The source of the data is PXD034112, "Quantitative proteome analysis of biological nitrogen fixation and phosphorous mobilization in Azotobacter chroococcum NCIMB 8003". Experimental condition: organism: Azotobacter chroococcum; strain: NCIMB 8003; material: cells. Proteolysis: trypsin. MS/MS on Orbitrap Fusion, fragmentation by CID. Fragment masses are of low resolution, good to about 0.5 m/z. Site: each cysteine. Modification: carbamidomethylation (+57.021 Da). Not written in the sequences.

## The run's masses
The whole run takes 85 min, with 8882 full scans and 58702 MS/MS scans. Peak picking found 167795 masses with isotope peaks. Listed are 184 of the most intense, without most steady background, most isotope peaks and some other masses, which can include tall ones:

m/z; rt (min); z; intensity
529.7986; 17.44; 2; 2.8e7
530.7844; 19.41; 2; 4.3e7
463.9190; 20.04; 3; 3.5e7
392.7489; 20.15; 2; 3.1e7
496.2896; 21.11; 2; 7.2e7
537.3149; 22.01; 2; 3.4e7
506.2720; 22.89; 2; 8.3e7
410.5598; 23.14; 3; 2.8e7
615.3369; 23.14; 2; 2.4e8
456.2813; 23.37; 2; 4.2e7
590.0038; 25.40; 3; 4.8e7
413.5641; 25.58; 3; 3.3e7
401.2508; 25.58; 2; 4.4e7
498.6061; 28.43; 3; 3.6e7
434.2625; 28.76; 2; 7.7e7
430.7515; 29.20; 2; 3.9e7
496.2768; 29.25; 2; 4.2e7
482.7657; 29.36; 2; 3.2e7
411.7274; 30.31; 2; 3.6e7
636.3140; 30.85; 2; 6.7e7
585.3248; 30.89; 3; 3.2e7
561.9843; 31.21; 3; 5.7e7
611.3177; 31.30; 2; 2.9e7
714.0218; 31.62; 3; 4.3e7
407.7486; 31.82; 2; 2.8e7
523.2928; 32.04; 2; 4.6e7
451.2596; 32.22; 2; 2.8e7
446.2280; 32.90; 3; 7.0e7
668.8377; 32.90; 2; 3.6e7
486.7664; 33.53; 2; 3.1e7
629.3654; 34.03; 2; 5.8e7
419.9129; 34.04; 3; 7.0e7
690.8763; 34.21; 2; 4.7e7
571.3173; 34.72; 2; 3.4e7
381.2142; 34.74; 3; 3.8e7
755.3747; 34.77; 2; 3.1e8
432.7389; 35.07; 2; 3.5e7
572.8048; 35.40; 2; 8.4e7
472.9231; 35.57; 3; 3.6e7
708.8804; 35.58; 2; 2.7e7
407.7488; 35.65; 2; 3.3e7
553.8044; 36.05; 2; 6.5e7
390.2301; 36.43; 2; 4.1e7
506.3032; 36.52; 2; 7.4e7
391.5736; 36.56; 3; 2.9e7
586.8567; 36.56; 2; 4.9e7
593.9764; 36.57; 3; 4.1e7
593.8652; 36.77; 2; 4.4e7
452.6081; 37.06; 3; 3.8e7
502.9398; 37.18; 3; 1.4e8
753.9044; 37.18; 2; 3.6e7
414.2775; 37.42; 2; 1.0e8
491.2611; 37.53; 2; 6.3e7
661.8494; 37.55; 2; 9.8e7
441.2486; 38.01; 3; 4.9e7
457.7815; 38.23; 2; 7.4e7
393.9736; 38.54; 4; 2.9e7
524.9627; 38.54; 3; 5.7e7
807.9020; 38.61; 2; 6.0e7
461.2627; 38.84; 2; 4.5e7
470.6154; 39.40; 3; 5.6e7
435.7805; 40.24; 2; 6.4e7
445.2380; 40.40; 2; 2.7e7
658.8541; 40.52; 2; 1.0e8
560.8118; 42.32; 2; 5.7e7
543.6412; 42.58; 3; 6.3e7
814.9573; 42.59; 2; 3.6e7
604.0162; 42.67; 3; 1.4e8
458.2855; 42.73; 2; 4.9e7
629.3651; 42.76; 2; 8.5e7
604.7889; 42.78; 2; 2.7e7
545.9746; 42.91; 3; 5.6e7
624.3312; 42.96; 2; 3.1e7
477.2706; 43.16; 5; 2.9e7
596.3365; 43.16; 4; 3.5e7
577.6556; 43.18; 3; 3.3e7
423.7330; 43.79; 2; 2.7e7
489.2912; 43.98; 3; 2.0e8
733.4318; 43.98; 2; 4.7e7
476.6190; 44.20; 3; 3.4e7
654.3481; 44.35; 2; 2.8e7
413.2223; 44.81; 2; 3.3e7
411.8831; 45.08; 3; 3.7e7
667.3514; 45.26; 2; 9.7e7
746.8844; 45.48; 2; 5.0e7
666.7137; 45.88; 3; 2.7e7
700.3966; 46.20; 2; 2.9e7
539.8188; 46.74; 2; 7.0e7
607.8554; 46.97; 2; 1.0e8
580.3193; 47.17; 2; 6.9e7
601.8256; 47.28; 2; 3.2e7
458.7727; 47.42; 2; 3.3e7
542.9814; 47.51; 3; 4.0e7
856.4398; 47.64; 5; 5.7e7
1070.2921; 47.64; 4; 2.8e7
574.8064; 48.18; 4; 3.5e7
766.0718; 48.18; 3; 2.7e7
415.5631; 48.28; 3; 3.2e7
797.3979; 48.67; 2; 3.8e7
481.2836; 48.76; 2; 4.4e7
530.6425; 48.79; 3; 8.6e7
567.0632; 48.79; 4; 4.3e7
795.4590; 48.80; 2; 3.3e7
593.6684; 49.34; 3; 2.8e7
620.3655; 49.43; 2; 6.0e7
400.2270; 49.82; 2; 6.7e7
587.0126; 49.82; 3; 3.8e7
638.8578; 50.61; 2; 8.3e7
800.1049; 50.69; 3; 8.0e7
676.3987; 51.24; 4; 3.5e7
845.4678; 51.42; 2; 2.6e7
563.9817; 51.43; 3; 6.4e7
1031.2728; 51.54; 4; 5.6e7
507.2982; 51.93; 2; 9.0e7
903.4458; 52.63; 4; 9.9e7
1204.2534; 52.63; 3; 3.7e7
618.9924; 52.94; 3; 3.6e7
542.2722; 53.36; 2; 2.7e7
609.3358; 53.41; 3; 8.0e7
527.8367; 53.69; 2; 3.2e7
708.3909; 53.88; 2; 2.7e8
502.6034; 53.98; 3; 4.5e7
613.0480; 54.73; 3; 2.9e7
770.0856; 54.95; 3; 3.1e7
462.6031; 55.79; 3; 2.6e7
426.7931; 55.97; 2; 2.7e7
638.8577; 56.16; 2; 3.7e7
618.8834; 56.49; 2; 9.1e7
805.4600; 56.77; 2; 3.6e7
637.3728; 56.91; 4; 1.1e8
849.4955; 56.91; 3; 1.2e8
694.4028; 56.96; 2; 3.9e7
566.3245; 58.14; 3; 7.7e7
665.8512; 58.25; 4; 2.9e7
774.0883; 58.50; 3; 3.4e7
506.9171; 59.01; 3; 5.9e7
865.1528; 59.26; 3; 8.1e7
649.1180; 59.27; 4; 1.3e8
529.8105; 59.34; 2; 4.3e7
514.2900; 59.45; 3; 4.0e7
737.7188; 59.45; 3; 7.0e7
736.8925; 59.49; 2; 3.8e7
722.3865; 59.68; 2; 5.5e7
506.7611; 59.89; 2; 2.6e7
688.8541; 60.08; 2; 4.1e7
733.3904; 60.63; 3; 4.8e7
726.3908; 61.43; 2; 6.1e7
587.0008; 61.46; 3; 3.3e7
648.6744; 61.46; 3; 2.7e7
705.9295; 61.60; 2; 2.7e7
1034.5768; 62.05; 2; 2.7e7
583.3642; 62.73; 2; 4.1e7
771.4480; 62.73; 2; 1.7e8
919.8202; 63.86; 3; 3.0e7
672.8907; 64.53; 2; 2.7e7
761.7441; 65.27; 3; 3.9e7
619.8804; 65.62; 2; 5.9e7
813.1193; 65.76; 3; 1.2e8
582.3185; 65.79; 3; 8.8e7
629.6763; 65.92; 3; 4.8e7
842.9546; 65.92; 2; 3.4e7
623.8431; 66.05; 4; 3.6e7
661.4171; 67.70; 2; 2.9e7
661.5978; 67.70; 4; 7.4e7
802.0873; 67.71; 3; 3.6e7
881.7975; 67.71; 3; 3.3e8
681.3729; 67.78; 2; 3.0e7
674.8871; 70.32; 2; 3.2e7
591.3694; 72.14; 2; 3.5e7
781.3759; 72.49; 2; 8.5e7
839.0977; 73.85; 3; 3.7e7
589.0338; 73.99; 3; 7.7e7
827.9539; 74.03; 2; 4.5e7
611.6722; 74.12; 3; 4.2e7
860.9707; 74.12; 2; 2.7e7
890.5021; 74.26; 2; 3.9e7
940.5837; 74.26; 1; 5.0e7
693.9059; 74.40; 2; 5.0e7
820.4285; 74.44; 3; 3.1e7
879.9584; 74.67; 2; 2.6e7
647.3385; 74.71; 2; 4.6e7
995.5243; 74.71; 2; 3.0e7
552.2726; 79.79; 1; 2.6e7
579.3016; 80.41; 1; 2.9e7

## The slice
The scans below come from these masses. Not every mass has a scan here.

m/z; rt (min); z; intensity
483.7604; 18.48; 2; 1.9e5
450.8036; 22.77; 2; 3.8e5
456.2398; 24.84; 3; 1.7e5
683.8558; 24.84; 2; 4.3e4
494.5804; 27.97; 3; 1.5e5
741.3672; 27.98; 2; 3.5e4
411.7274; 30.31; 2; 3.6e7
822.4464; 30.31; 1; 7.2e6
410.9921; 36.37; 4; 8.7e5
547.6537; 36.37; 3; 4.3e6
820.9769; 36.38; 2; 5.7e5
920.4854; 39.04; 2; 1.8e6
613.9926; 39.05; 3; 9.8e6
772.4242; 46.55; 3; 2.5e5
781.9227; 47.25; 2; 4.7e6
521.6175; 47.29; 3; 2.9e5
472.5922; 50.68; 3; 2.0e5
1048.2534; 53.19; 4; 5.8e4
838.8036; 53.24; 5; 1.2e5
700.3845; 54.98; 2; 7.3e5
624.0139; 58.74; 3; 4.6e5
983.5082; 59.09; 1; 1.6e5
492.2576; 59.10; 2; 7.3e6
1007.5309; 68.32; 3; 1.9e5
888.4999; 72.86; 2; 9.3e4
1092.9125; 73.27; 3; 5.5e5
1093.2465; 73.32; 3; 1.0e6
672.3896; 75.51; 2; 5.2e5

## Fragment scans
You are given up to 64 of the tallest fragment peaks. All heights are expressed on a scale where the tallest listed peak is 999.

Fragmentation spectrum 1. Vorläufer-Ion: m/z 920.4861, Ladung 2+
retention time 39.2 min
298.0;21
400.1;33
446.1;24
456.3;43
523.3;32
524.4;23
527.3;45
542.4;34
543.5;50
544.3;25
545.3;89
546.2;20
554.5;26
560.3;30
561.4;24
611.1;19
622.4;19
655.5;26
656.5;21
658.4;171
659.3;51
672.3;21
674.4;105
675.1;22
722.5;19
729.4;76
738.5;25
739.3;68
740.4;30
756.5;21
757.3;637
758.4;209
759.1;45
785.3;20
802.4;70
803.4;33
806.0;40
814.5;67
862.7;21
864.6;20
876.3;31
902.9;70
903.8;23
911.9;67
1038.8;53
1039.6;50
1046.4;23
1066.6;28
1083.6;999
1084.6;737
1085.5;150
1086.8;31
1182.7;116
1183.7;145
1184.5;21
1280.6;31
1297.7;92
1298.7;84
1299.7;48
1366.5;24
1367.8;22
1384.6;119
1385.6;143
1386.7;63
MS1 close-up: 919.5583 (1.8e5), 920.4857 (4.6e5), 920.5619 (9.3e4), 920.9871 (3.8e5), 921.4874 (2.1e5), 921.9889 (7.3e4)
Suggested sequence: LVDKSDVPALQNCPQR
Estimated probability: 50%
Other candidates: IVDKSDVPALQNCPQR, probability 50%
The sequence fits with Ile and with Leu.
Annotated peaks under the best match:
y3	400.1
b4	456.3
b5	543.5
y4	560.3
b6	658.4
b6 iso1	659.3
y5	674.4
a7	729.4
b7	757.3
b7 iso1	758.4
y6-NH3	785.3
y6	802.4
y6 iso1	803.4
y14 2+	814.5
y9-NH3	1066.6
y9	1083.6
y9 iso1	1084.6
y10	1182.7
y11	1297.7
y11 iso1	1298.7
y12	1384.6

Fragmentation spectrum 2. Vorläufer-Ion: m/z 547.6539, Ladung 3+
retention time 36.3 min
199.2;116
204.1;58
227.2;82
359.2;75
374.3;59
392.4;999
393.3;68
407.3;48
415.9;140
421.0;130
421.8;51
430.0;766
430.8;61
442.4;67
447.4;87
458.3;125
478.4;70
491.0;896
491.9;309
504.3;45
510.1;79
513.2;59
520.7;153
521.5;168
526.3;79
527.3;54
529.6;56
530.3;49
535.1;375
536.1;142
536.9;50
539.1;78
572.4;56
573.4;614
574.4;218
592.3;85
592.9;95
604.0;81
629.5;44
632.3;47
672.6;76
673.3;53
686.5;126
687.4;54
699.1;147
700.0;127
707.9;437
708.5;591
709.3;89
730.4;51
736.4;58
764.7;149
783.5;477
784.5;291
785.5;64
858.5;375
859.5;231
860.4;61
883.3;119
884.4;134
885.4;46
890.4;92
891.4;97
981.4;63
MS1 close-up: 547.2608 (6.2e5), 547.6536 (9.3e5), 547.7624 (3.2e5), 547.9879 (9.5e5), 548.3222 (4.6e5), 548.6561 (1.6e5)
Suggested sequence: ILAHHTGQPIDVIAR
Estimated probability: 85%
Other candidates: ILAHHTGQPLDVIAR, probability 15%
The sequence fits with Ile and with Leu.
Annotated peaks under the best match:
a2	199.2
b2	227.2
y3	359.2
y7 2+	392.4
a4	407.3
b8-H2O 2+	421.0
b8 2+	430.0
y8-H2O 2+	447.4
y4	458.3
b9 2+	478.4
b10 2+ or y10 2+	535.1
b5	572.4
y5	573.4
y5 iso1	574.4
b11 2+	592.3
y11 2+	604.0
b6	673.3
y6	686.5
y6 iso1	687.4
y13 2+	707.9
b7	730.4
y14 2+	764.7
y7	783.5
y7 iso1	784.5
b8	858.5
b8 iso1	859.5

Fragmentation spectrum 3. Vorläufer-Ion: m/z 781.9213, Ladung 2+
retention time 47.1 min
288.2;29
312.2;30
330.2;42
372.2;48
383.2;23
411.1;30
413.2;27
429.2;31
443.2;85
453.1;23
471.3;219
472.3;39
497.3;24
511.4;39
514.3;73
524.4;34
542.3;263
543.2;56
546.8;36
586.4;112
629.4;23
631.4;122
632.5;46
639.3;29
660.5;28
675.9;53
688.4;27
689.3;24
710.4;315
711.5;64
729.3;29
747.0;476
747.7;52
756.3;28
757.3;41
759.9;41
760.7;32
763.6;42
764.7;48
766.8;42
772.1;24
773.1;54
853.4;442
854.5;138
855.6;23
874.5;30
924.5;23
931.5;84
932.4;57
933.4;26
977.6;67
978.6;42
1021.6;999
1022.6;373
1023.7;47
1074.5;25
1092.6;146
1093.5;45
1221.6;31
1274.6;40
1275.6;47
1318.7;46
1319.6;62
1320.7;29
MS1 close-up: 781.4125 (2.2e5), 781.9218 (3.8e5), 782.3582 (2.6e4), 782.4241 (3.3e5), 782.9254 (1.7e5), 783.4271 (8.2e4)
Suggested sequence: VLEEAPAPGIDPQAR
Estimated probability: 99%
Annotated peaks:
a4	443.2
y4 or b4	471.3
y10 2+	511.4
a5	514.3
b5-H2O	524.4
b5	542.3
b5 iso1	543.2
y5	586.4
y13 2+	675.9
b7	710.4
b7 iso1	711.5
y8	853.4
y8 iso1	854.5
y9	924.5
b10	977.6
b10 iso1	978.6
y10	1021.6
y10 iso1	1022.6
y11 or b11	1092.6
y12	1221.6

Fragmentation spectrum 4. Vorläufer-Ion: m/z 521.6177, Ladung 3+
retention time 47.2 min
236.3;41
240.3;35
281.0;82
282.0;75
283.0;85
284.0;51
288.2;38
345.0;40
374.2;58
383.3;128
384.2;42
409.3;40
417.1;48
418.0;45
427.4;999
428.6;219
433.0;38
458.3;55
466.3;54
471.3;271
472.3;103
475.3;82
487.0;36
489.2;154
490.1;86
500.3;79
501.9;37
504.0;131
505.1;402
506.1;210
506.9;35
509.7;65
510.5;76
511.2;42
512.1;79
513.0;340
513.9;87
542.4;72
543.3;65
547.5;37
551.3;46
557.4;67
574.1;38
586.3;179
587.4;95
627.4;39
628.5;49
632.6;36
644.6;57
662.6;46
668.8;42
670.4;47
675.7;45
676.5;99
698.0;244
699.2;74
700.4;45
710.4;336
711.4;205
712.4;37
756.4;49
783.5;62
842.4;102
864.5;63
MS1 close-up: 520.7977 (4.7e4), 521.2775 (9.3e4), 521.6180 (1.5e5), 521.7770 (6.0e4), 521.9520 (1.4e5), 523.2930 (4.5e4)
Same neutral mass as scan 3, in a different charge state and at about the same time. Shared peaks include that scan's b5, b7 and y5.
Suggested sequence: VLEEAPAPGIDPQAR
Estimated probability: 99%
Annotated peaks:
y3	374.2
y8 2+	427.4
y4 or b4	471.3
b10 2+	489.2
b5	542.4
y5	586.3
b7	710.4
y7	756.4
b9	864.5

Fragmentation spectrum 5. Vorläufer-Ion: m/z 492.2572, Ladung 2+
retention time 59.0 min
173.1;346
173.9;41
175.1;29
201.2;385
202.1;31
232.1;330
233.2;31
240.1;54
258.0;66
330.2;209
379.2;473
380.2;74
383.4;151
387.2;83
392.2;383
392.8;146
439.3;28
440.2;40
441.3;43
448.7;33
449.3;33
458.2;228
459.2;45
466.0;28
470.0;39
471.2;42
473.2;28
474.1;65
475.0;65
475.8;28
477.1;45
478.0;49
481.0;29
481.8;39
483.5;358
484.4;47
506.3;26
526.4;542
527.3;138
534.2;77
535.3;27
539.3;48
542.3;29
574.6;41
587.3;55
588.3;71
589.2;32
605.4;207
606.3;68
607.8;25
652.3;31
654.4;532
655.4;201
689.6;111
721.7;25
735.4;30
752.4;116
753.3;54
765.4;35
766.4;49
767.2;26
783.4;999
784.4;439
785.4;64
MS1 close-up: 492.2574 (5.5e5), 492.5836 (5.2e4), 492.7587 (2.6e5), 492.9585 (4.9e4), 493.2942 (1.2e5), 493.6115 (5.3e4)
Suggested sequence: SLEQFFGR
Estimated probability: 99%
Annotated peaks:
a2	173.1
b2	201.2
y2	232.1
b3	330.2
y3	379.2
y3 iso1	380.2
y6-H2O 2+	383.4
y6 2+	392.2
b4-NH3	441.3
b4	458.2
b4 iso1	459.2
p-H2O 2+	483.5
y4	526.4
y4 iso1	527.3
b5-H2O	587.3
b5-NH3	588.3
b5-NH3 iso1	589.2
b5	605.4
b5 iso1	606.3
y5	654.4
y5 iso1	655.4
b6-NH3	735.4
b6	752.4
b6 iso1	753.3
y6-H2O	765.4
y6-NH3	766.4
y6-NH3 iso1	767.2
y6	783.4
y6 iso1	784.4

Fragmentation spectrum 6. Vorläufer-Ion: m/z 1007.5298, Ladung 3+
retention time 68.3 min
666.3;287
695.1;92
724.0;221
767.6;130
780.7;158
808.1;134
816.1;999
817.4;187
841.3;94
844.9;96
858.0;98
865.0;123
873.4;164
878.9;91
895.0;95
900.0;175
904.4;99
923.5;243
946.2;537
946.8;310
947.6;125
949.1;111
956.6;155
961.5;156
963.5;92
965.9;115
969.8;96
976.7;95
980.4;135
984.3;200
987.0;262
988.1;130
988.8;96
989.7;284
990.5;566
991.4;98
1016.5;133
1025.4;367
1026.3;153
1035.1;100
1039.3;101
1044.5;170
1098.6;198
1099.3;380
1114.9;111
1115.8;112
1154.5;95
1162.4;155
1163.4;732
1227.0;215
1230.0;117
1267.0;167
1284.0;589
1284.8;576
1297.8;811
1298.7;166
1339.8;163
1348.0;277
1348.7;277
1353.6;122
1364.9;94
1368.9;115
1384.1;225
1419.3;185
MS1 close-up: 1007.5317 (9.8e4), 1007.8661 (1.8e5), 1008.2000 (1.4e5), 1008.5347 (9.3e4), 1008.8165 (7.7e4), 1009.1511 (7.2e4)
Suggested sequence: AIAAQNQQFASFIGQGYYGTHTPAPILR
Estimated probability: 90%
Annotated peaks:
y6	666.3
y7	767.6
y15 2+	816.1
y8	904.4
y17 2+	946.2
y18 2+	989.7
y19 2+	1025.4
y20 2+	1098.6
y22 2+ or b23 2+	1227.0
y23 2+	1284.0
y24 2+	1348.0

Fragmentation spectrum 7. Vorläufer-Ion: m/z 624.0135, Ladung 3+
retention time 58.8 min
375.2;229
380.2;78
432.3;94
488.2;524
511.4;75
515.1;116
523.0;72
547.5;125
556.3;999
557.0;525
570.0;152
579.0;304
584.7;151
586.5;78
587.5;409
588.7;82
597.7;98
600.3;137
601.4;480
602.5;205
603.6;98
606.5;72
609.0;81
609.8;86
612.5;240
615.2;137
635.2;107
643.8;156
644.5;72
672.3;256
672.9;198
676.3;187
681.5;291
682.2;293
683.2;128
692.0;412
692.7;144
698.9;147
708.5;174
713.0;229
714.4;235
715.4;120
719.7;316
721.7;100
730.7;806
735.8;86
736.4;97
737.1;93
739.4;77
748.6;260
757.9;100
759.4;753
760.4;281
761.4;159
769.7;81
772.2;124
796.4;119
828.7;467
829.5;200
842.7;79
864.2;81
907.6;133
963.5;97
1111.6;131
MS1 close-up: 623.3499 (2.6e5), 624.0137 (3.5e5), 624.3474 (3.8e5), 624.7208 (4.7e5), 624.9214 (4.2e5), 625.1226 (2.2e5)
Suggested sequence: FRQPVMPGDQLILEAR
Estimated probability: 90%
Annotated peaks:
y3	375.2
b6 2+	380.2
b3	432.3
y4	488.2
b4-H2O	511.4
b9 2+	515.1
y10 2+	556.3
b10-H2O 2+	570.0
b10 2+	579.0
a5	600.3
y5	601.4
y5 iso1	602.5
b12 2+	692.0
y6	714.4
y6 iso1	715.4
y13 2+	719.7
b13-H2O 2+	739.4
b13 2+	748.6
b6	759.4
b6 iso1	760.4
y7	842.7
y10	1111.6

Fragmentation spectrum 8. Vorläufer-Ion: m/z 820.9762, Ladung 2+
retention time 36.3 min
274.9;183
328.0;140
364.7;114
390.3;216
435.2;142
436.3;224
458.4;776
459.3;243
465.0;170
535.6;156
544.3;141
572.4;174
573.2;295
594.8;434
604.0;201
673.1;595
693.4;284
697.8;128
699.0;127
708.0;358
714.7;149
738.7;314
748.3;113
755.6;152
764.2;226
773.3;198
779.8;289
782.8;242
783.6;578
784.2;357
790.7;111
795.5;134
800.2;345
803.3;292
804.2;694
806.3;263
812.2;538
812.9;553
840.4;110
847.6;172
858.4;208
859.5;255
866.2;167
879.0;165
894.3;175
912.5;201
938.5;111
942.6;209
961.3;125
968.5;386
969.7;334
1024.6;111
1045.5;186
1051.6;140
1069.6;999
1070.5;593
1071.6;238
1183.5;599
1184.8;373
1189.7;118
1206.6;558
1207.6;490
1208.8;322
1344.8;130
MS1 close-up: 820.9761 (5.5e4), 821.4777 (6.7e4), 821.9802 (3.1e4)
Same neutral mass as scan 2, in a different charge state and at about the same time. Recurring here: scan 2's b5, b8, y4, y5, y7, y11 2+ and y13 2+.
Suggested sequence: ILAHHTGQPIDVIAR
Estimated probability: 85%
Other candidates: ILAHHTGQPLDVIAR, probability 15%
The sequence fits with Ile and with Leu.
Annotated peaks under the best match:
b4	435.2
y4	458.4
y4 iso1	459.3
y10 2+	535.6
a5	544.3
b5	572.4
y5	573.2
y11 2+	604.0
y13 2+	708.0
y7	783.6
p-H2O 2+	812.2
p-NH3 2+	812.9
b8-H2O	840.4
b8	858.4
b9-NH3	938.5
y9	968.5
y10-H2O or b10-NH3	1051.6
y10	1069.6
y10 iso1	1070.5
b11	1183.5
y11	1206.6
y11 iso1	1207.6

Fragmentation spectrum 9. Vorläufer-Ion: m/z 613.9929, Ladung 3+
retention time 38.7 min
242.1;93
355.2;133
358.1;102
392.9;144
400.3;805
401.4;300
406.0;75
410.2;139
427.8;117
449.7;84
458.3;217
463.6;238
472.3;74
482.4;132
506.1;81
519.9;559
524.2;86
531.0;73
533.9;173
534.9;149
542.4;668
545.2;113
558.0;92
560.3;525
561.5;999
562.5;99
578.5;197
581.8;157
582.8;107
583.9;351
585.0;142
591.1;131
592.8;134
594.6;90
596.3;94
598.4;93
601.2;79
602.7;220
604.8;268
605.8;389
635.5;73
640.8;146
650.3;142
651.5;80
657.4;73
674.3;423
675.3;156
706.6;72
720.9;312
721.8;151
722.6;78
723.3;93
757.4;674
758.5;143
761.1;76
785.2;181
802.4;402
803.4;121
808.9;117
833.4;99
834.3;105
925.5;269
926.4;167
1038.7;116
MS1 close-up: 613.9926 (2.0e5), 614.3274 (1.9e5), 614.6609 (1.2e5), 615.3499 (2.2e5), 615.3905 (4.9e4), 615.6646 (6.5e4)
Suggested sequence: LVDKSDVPALQNCPQR
Estimated probability: 50%
Other candidates: IVDKSDVPALQNCPQR, probability 50%
The sequence fits with Ile and with Leu.
Annotated peaks under the best match:
y3	400.3
y3 iso1	401.4
b8 2+	427.8
y7 2+	458.3
b9 2+	463.6
b10 2+	519.9
y9 2+	542.4
y4	560.3
b11 2+	583.9
y5-NH3	657.4
y5	674.3
y5 iso1	675.3
b13 2+	720.9
b7	757.4
b7 iso1	758.5
y6	802.4
y6 iso1	803.4
b15 2+	833.4
b9	925.5
b9 iso1	926.4
b10	1038.7

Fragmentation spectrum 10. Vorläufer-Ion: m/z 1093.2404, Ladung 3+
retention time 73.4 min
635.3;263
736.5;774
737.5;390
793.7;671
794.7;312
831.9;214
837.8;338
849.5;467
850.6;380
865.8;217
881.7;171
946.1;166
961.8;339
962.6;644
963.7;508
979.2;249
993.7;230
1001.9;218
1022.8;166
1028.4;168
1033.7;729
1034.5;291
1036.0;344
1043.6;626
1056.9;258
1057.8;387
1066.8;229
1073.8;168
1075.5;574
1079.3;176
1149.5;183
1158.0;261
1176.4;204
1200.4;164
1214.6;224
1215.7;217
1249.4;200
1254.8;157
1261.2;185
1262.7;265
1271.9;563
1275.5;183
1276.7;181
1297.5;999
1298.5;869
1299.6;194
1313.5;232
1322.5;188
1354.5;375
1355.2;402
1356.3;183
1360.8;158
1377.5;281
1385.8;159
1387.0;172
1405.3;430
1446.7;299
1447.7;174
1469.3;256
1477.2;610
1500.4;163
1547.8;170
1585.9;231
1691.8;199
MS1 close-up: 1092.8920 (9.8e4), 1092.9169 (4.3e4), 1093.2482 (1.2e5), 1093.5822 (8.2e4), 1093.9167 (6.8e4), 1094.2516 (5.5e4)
Suggested sequence: AQIVNEYKQAEGDTGSPEVQVALLTFNINK picked at isotope +1
Estimated probability: 25%
Other candidates: AQIVN[Deamidated]EYKQAEGDTGSPEVQVALLTFNINK, probability 20%; AQIVNEYKQ[Deamidated]AEGDTGSPEVQVALLTFNINK, probability 15%; AQIVNEYKQAEGDTGSPEVQ[Deamidated]VALLTFNINK, probability 15%
Annotated peaks under the best match:
y5	635.3
y6	736.5
y6 iso1	737.5
y7	849.5
y16 2+	865.8
y8	962.6
y19 2+	1001.9
y9	1033.7
y9 iso1	1034.5
y20 2+	1066.8
b22 2+	1158.0
b23 2+	1214.6
b13	1446.7
b13 iso1	1447.7
b14	1547.8
y14	1585.9
b16	1691.8

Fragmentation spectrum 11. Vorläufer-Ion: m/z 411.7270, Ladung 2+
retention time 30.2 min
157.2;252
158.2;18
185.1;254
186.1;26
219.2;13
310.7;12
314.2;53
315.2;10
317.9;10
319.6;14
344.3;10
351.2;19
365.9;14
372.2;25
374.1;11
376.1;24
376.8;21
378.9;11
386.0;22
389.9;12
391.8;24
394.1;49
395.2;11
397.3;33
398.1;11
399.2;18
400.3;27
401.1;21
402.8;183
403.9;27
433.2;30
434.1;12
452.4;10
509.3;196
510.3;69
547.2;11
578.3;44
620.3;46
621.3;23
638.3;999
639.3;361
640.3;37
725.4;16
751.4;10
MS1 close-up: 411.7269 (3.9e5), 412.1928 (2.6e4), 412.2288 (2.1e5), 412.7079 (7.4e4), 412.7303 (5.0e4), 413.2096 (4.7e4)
Suggested sequence: AIEGTGFK
Estimated probability: 99%
Annotated peaks:
a2	157.2
b2	185.1
b3	314.2
y7 2+	376.1
p-H2O 2+	402.8
y5	509.3
y5 iso1	510.3
y6-H2O	620.3
y6	638.3
y6 iso1	639.3

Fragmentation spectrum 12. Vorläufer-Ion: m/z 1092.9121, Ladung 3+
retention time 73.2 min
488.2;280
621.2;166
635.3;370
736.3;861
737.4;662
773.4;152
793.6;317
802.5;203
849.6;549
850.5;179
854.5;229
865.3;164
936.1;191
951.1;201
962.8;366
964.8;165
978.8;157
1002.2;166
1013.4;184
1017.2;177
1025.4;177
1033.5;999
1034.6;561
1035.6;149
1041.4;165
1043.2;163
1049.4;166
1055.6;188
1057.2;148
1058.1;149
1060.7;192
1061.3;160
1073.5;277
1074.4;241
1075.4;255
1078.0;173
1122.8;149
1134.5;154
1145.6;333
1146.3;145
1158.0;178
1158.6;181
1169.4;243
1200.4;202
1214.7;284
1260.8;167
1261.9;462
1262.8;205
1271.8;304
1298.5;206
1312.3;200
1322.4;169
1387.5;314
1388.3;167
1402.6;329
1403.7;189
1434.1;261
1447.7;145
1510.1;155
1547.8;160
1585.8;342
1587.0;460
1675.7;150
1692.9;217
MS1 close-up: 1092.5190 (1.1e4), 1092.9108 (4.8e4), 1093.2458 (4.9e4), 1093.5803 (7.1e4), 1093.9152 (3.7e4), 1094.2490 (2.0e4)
Suggested sequence: AQIVNEYKQAEGDTGSPEVQVALLTFNINK
Estimated probability: 90%
Annotated peaks:
y4	488.2
y5	635.3
y6	736.3
y14 2+	793.6
y7	849.6
y7 iso1	850.5
y16 2+	865.3
y19 2+	1002.2
y9	1033.5
y9 iso1	1034.6
b20 2+	1073.5
b21 2+	1122.8
b10	1145.6
b22 2+	1158.0
b23 2+	1214.7
b14	1547.8
y14	1585.8

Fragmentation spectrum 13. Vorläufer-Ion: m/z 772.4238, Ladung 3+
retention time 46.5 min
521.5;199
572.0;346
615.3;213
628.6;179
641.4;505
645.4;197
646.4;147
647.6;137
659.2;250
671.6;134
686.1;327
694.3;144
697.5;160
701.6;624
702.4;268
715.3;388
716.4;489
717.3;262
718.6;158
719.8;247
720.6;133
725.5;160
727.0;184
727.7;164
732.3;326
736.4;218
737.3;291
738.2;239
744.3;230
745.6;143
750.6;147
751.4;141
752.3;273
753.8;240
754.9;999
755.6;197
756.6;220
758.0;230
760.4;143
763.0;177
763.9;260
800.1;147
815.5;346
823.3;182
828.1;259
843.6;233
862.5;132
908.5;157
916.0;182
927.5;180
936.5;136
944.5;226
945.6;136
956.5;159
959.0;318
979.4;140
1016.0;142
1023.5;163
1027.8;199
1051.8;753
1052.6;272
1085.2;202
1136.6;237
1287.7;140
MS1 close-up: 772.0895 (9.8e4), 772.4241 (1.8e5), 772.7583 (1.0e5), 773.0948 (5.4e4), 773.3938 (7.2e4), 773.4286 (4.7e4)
Suggested sequence: VLADTATRAKDLDEVAAQEAVK picked at isotope +1
Estimated probability: 99%
Annotated peaks:
b11 2+	572.0
b12 2+	628.6
y6	645.4
b13 2+	686.1
y20 3+	701.6
y7	716.4
y7 iso1	717.3
b14 2+	750.6
b15 2+	800.1
y8	815.5
y9-NH3	927.5
y9	944.5
y9 iso1	945.6
y18 2+	959.0
y19 2+	1016.0
b10	1027.8
y20 2+	1051.8
y12	1287.7

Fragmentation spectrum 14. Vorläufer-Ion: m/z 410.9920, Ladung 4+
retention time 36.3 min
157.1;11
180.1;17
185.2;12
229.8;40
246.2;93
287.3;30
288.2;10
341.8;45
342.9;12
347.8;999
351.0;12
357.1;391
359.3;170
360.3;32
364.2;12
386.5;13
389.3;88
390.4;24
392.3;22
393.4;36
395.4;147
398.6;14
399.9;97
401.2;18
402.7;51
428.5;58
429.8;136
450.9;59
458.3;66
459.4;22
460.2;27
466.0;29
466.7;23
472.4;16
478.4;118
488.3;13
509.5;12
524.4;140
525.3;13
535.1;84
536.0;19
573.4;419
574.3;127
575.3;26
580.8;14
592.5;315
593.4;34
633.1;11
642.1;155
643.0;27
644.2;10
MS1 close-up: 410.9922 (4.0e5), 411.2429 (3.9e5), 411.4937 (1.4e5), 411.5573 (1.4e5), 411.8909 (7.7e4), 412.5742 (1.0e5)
Same neutral mass as scan 2, in a different charge state and at about the same time. The peaks in common include scan 2's b8 2+, b9 2+, b11 2+, y3, y4, y5 and y7 2+.
Suggested sequence: ILAHHTGQPIDVIAR
Estimated probability: 85%
Other candidates: ILAHHTGQPLDVIAR, probability 15%
The sequence fits with Ile and with Leu.
Annotated peaks under the best match:
y4 2+	229.8
y2	246.2
b10 3+ or b7-H2O 2+	357.1
y3	359.3
y3 iso1	360.3
y7 2+	392.3
b11 3+	395.4
b8 2+	429.8
y4	458.3
y4 iso1	459.4
b9 2+	478.4
b10 2+	535.1
y5	573.4
y5 iso1	574.3
b11 2+	592.5
b12 2+	642.1

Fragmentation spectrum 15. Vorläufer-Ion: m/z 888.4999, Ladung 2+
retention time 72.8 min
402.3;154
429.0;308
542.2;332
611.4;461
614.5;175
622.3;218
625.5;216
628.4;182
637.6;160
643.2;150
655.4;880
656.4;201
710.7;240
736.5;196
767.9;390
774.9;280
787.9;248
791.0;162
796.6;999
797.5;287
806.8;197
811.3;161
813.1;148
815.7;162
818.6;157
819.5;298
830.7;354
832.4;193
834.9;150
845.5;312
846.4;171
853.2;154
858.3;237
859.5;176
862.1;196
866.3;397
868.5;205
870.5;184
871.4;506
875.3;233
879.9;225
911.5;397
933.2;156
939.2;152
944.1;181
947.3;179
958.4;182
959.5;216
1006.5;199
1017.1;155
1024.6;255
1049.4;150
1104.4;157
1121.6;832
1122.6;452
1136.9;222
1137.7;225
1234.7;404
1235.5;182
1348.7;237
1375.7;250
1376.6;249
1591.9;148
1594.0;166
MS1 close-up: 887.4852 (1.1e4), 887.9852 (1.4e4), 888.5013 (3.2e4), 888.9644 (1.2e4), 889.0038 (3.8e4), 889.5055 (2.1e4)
Suggested sequence: SPPFLIYQESNVIIR
Estimated probability: 99%
Annotated peaks:
b4	429.0
b5	542.2
y5	614.5
b6	655.4
b6 iso1	656.4
y13 2+	796.6
y7	830.7
y8	958.4
y9	1121.6
y9 iso1	1122.6
y10	1234.7
y10 iso1	1235.5
b12	1375.7
b12 iso1	1376.6
y13	1591.9

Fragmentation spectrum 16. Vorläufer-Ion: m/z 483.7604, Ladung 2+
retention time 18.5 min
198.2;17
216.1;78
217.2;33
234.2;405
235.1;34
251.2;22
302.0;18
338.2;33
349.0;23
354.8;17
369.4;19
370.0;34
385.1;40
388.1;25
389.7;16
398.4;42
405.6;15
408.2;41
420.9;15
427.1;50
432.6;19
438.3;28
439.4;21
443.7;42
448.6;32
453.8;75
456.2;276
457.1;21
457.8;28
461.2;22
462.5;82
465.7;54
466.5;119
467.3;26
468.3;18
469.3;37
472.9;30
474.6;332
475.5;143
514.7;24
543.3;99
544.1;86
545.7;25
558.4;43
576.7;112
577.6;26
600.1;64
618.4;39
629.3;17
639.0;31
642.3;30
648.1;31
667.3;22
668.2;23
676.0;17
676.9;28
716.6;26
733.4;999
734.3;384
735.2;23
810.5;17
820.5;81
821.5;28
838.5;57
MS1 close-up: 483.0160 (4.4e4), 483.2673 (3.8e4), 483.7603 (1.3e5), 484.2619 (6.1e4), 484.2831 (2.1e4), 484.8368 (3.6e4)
Suggested sequence: RIQGYDSK
Estimated probability: 60%
Annotated peaks:
y2	234.2
b3	398.4
b4-NH3	438.3
p-H2O 2+	474.6
b5	618.4
b6	733.4
b6 iso1	734.3
b7	820.5
b7 iso1	821.5

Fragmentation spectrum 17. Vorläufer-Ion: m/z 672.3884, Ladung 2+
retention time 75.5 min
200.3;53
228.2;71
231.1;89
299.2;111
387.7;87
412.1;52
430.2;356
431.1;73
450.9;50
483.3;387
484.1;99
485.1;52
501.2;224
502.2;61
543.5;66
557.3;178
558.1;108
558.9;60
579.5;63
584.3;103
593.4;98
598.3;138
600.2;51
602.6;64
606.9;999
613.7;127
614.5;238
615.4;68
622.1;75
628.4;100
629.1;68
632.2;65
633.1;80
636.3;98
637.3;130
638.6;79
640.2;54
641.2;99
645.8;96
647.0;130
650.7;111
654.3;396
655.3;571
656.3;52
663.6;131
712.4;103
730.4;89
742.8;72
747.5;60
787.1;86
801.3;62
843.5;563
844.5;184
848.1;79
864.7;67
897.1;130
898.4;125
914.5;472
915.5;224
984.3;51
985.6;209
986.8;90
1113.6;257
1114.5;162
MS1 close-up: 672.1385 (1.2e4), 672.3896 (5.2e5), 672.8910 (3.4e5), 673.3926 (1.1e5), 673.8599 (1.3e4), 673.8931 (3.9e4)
Suggested sequence: NLSSVTQAIAQVL
Estimated probability: 99%
Annotated peaks:
a2	200.3
b2	228.2
y2	231.1
y4	430.2
y4 iso1	431.1
b5-H2O	483.3
b5	501.2
b5 iso1	502.2
y5	543.5
b6-H2O	584.3
y6	614.5
y6 iso1	615.4
p-H2O 2+	663.6
b7-H2O	712.4
b7	730.4
b8	801.3
y8	843.5
y8 iso1	844.5
b9	914.5
b9 iso1	915.5
b10	985.6
b10 iso1	986.8
b11	1113.6
b11 iso1	1114.5

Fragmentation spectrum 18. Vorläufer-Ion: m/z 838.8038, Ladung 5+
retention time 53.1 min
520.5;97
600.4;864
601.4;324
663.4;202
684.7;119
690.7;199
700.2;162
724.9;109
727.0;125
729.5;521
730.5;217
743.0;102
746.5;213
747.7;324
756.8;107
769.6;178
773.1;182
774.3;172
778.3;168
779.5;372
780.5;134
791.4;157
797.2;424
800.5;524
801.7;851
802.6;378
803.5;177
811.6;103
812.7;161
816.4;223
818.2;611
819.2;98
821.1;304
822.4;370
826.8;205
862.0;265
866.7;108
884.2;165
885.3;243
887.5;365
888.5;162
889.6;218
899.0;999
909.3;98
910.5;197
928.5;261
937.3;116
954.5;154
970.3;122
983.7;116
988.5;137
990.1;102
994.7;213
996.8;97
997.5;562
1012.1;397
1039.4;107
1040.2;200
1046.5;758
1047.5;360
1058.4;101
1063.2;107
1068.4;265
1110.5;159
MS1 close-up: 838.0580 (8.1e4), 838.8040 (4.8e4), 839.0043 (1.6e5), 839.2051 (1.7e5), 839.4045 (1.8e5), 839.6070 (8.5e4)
Suggested sequence: RYQLEQLDPHGEPFNPEHHQAMAMEESTSAEPGSVLK
Estimated probability: 90%
Annotated peaks:
y6	600.4
y6 iso1	601.4
y7	729.5
y7 iso1	730.5
y8	800.5
y9	887.5
y9 iso1	888.5
y10	988.5
b8	1046.5
b8 iso1	1047.5

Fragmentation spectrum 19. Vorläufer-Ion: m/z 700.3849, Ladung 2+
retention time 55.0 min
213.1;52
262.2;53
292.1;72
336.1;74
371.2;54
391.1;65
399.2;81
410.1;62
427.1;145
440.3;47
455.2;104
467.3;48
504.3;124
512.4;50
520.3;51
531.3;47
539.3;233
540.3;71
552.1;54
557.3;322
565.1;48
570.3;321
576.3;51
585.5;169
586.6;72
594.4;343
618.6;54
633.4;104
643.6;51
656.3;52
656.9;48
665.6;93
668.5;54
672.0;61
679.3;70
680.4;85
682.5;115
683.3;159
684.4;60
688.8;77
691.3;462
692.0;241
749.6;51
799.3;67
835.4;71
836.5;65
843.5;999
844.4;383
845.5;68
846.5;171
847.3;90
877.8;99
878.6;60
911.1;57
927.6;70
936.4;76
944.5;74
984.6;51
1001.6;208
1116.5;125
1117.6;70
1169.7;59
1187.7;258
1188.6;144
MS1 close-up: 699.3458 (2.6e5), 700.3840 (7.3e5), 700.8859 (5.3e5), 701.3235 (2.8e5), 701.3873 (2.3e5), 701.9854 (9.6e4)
Suggested sequence: LVADGTPLELESR
Estimated probability: 99%
Annotated peaks:
b2	213.1
y2	262.2
a4	371.2
y3	391.1
b4	399.2
y4	504.3
b6-H2O	539.3
b6-H2O iso1	540.3
b6	557.3
y11-H2O 2+	585.5
y11 2+	594.4
y5	633.4
p-H2O 2+	691.3
y7	843.5
y7 iso1	844.4
y8-NH3	927.6
y8	944.5
y9-NH3	984.6
y9	1001.6
y10	1116.5
y10 iso1	1117.6
y11	1187.7
y11 iso1	1188.6

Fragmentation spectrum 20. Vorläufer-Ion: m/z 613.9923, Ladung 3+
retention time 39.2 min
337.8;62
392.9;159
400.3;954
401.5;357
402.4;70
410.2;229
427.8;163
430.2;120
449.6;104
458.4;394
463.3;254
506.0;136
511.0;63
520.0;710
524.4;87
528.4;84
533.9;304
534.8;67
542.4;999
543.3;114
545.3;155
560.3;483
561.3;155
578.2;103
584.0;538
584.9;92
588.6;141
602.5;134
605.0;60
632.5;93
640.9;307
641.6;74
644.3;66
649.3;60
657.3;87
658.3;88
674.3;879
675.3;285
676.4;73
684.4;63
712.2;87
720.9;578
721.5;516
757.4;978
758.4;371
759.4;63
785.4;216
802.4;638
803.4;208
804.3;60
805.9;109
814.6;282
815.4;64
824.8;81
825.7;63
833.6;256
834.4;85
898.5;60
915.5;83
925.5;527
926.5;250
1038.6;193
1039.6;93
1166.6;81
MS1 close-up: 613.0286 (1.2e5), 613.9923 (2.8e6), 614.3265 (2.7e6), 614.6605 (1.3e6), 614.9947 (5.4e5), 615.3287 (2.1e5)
Suggested sequence: LVDKSDVPALQNCPQR
Estimated probability: 50%
Other candidates: IVDKSDVPALQNCPQR, probability 50%
The sequence fits with Ile and with Leu.
Annotated peaks under the best match:
y5 2+	337.8
y3	400.3
b8 2+	427.8
y7 2+	458.4
b9 2+	463.3
b10-H2O 2+	511.0
b10 2+	520.0
y9 2+	542.4
y4	560.3
y4 iso1	561.3
b11 2+	584.0
b12 2+	640.9
y11 2+	649.3
y5-NH3	657.3
b6	658.3
y5	674.3
y5 iso1	675.3
b13 2+	720.9
b7	757.4
b7 iso1	758.4
y6-NH3	785.4
y6	802.4
y6 iso1	803.4
y14 2+	814.6
b15 2+	833.6
y7-NH3	898.5
y7	915.5
b9	925.5
b9 iso1	926.5
b10	1038.6
b10 iso1	1039.6
b11	1166.6

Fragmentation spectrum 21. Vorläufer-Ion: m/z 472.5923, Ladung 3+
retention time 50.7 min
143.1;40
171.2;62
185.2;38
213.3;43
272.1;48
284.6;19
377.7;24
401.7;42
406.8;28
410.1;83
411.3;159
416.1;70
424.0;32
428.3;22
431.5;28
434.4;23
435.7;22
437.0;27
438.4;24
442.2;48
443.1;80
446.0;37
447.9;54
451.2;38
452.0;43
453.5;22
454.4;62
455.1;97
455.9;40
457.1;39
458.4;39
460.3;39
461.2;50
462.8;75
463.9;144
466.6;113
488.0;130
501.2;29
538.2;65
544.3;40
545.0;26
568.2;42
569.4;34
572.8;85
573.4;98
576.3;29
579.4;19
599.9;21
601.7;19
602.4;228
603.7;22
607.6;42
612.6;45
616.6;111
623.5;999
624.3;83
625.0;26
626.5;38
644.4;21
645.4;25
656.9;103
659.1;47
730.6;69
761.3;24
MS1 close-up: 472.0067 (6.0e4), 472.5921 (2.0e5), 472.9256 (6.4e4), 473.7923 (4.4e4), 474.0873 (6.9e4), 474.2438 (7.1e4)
Suggested sequence: GITGLGYWHNGLK
Estimated probability: 99%
Annotated peaks:
a2	143.1
b2	171.2
b3	272.1
b5	442.2
p-H2O 3+	466.6
y8 2+	488.0
y5	568.2
y10 2+	572.8
y11 2+	623.5

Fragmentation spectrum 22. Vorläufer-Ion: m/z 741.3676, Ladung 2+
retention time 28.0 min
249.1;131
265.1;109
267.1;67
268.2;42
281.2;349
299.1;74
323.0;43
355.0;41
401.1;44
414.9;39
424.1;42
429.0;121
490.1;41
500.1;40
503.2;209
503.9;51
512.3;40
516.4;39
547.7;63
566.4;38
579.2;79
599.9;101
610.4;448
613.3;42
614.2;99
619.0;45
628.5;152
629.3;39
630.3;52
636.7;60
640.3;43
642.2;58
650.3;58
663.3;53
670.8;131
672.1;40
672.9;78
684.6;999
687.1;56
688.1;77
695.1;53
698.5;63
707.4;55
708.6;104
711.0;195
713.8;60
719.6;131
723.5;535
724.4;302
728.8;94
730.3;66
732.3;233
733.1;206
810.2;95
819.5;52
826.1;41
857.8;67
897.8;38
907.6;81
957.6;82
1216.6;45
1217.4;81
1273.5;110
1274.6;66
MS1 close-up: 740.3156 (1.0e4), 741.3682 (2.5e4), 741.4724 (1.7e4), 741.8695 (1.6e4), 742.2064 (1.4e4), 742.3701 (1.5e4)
Suggested sequence: HAGGTTFCAPIGHR
Estimated probability: 90%
Annotated peaks:
b4	323.0
b5	424.1
y5	579.2
y11-H2O 2+	599.9
y6	650.3
b7	672.1
y13 2+	672.9
p-H2O 2+	732.3
y7	810.2
y8	957.6
y11	1216.6
y12	1273.5
y12 iso1	1274.6

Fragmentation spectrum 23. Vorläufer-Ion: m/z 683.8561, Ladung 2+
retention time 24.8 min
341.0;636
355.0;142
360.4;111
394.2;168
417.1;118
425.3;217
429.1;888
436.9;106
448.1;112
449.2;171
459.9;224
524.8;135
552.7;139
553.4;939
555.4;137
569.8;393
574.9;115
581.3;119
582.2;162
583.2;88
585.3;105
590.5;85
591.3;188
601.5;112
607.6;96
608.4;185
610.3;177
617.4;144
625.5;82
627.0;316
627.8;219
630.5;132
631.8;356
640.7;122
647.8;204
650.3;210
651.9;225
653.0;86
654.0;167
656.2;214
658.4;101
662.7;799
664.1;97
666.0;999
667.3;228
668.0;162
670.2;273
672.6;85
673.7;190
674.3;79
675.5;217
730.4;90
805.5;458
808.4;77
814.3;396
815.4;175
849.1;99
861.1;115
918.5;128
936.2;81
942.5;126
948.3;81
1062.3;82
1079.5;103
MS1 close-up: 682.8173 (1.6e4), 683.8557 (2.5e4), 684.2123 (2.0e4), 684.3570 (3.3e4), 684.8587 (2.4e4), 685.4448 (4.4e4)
Suggested sequence: FADDIHDKHLR
Estimated probability: 99%
Annotated peaks:
y3	425.3
b4	449.2
y7 2+	459.9
y4	553.4
y9 2+	574.9
y6	805.5
b7	814.3
b7 iso1	815.4
y7	918.5
b8	942.5
b9	1079.5

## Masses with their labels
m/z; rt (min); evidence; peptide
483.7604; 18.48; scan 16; RIQGYDSK (uncertain)
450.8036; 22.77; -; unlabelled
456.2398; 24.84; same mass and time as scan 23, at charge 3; FADDIHDKHLR
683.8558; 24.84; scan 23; FADDIHDKHLR
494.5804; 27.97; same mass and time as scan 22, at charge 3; HAGGTTFCAPIGHR
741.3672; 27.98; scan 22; HAGGTTFCAPIGHR
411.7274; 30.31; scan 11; AIEGTGFK
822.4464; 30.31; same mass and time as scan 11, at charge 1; AIEGTGFK
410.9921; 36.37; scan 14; ILAHHTGQPIDVIAR
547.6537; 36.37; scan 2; ILAHHTGQPIDVIAR
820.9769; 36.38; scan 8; ILAHHTGQPIDVIAR
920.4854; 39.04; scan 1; LVDKSDVPALQNCPQR (I or L uncertain)
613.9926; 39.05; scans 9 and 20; LVDKSDVPALQNCPQR (I or L uncertain)
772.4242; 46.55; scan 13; VLADTATRAKDLDEVAAQEAVK picked at isotope +1
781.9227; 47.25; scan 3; VLEEAPAPGIDPQAR
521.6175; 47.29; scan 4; VLEEAPAPGIDPQAR
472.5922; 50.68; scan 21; GITGLGYWHNGLK
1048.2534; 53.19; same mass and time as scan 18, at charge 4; RYQLEQLDPHGEPFNPEHHQAMAMEESTSAEPGSVLK
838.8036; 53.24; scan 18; RYQLEQLDPHGEPFNPEHHQAMAMEESTSAEPGSVLK
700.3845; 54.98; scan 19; LVADGTPLELESR
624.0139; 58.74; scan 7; FRQPVMPGDQLILEAR
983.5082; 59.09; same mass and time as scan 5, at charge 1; SLEQFFGR
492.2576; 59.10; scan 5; SLEQFFGR
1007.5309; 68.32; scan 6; AIAAQNQQFASFIGQGYYGTHTPAPILR
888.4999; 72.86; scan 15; SPPFLIYQESNVIIR
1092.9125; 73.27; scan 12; AQIVNEYKQAEGDTGSPEVQVALLTFNINK
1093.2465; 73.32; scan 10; AQIVNEYKQAEGDTGSPEVQVALLTFNINK picked at isotope +1 (only a guess)
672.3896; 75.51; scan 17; NLSSVTQAIAQVL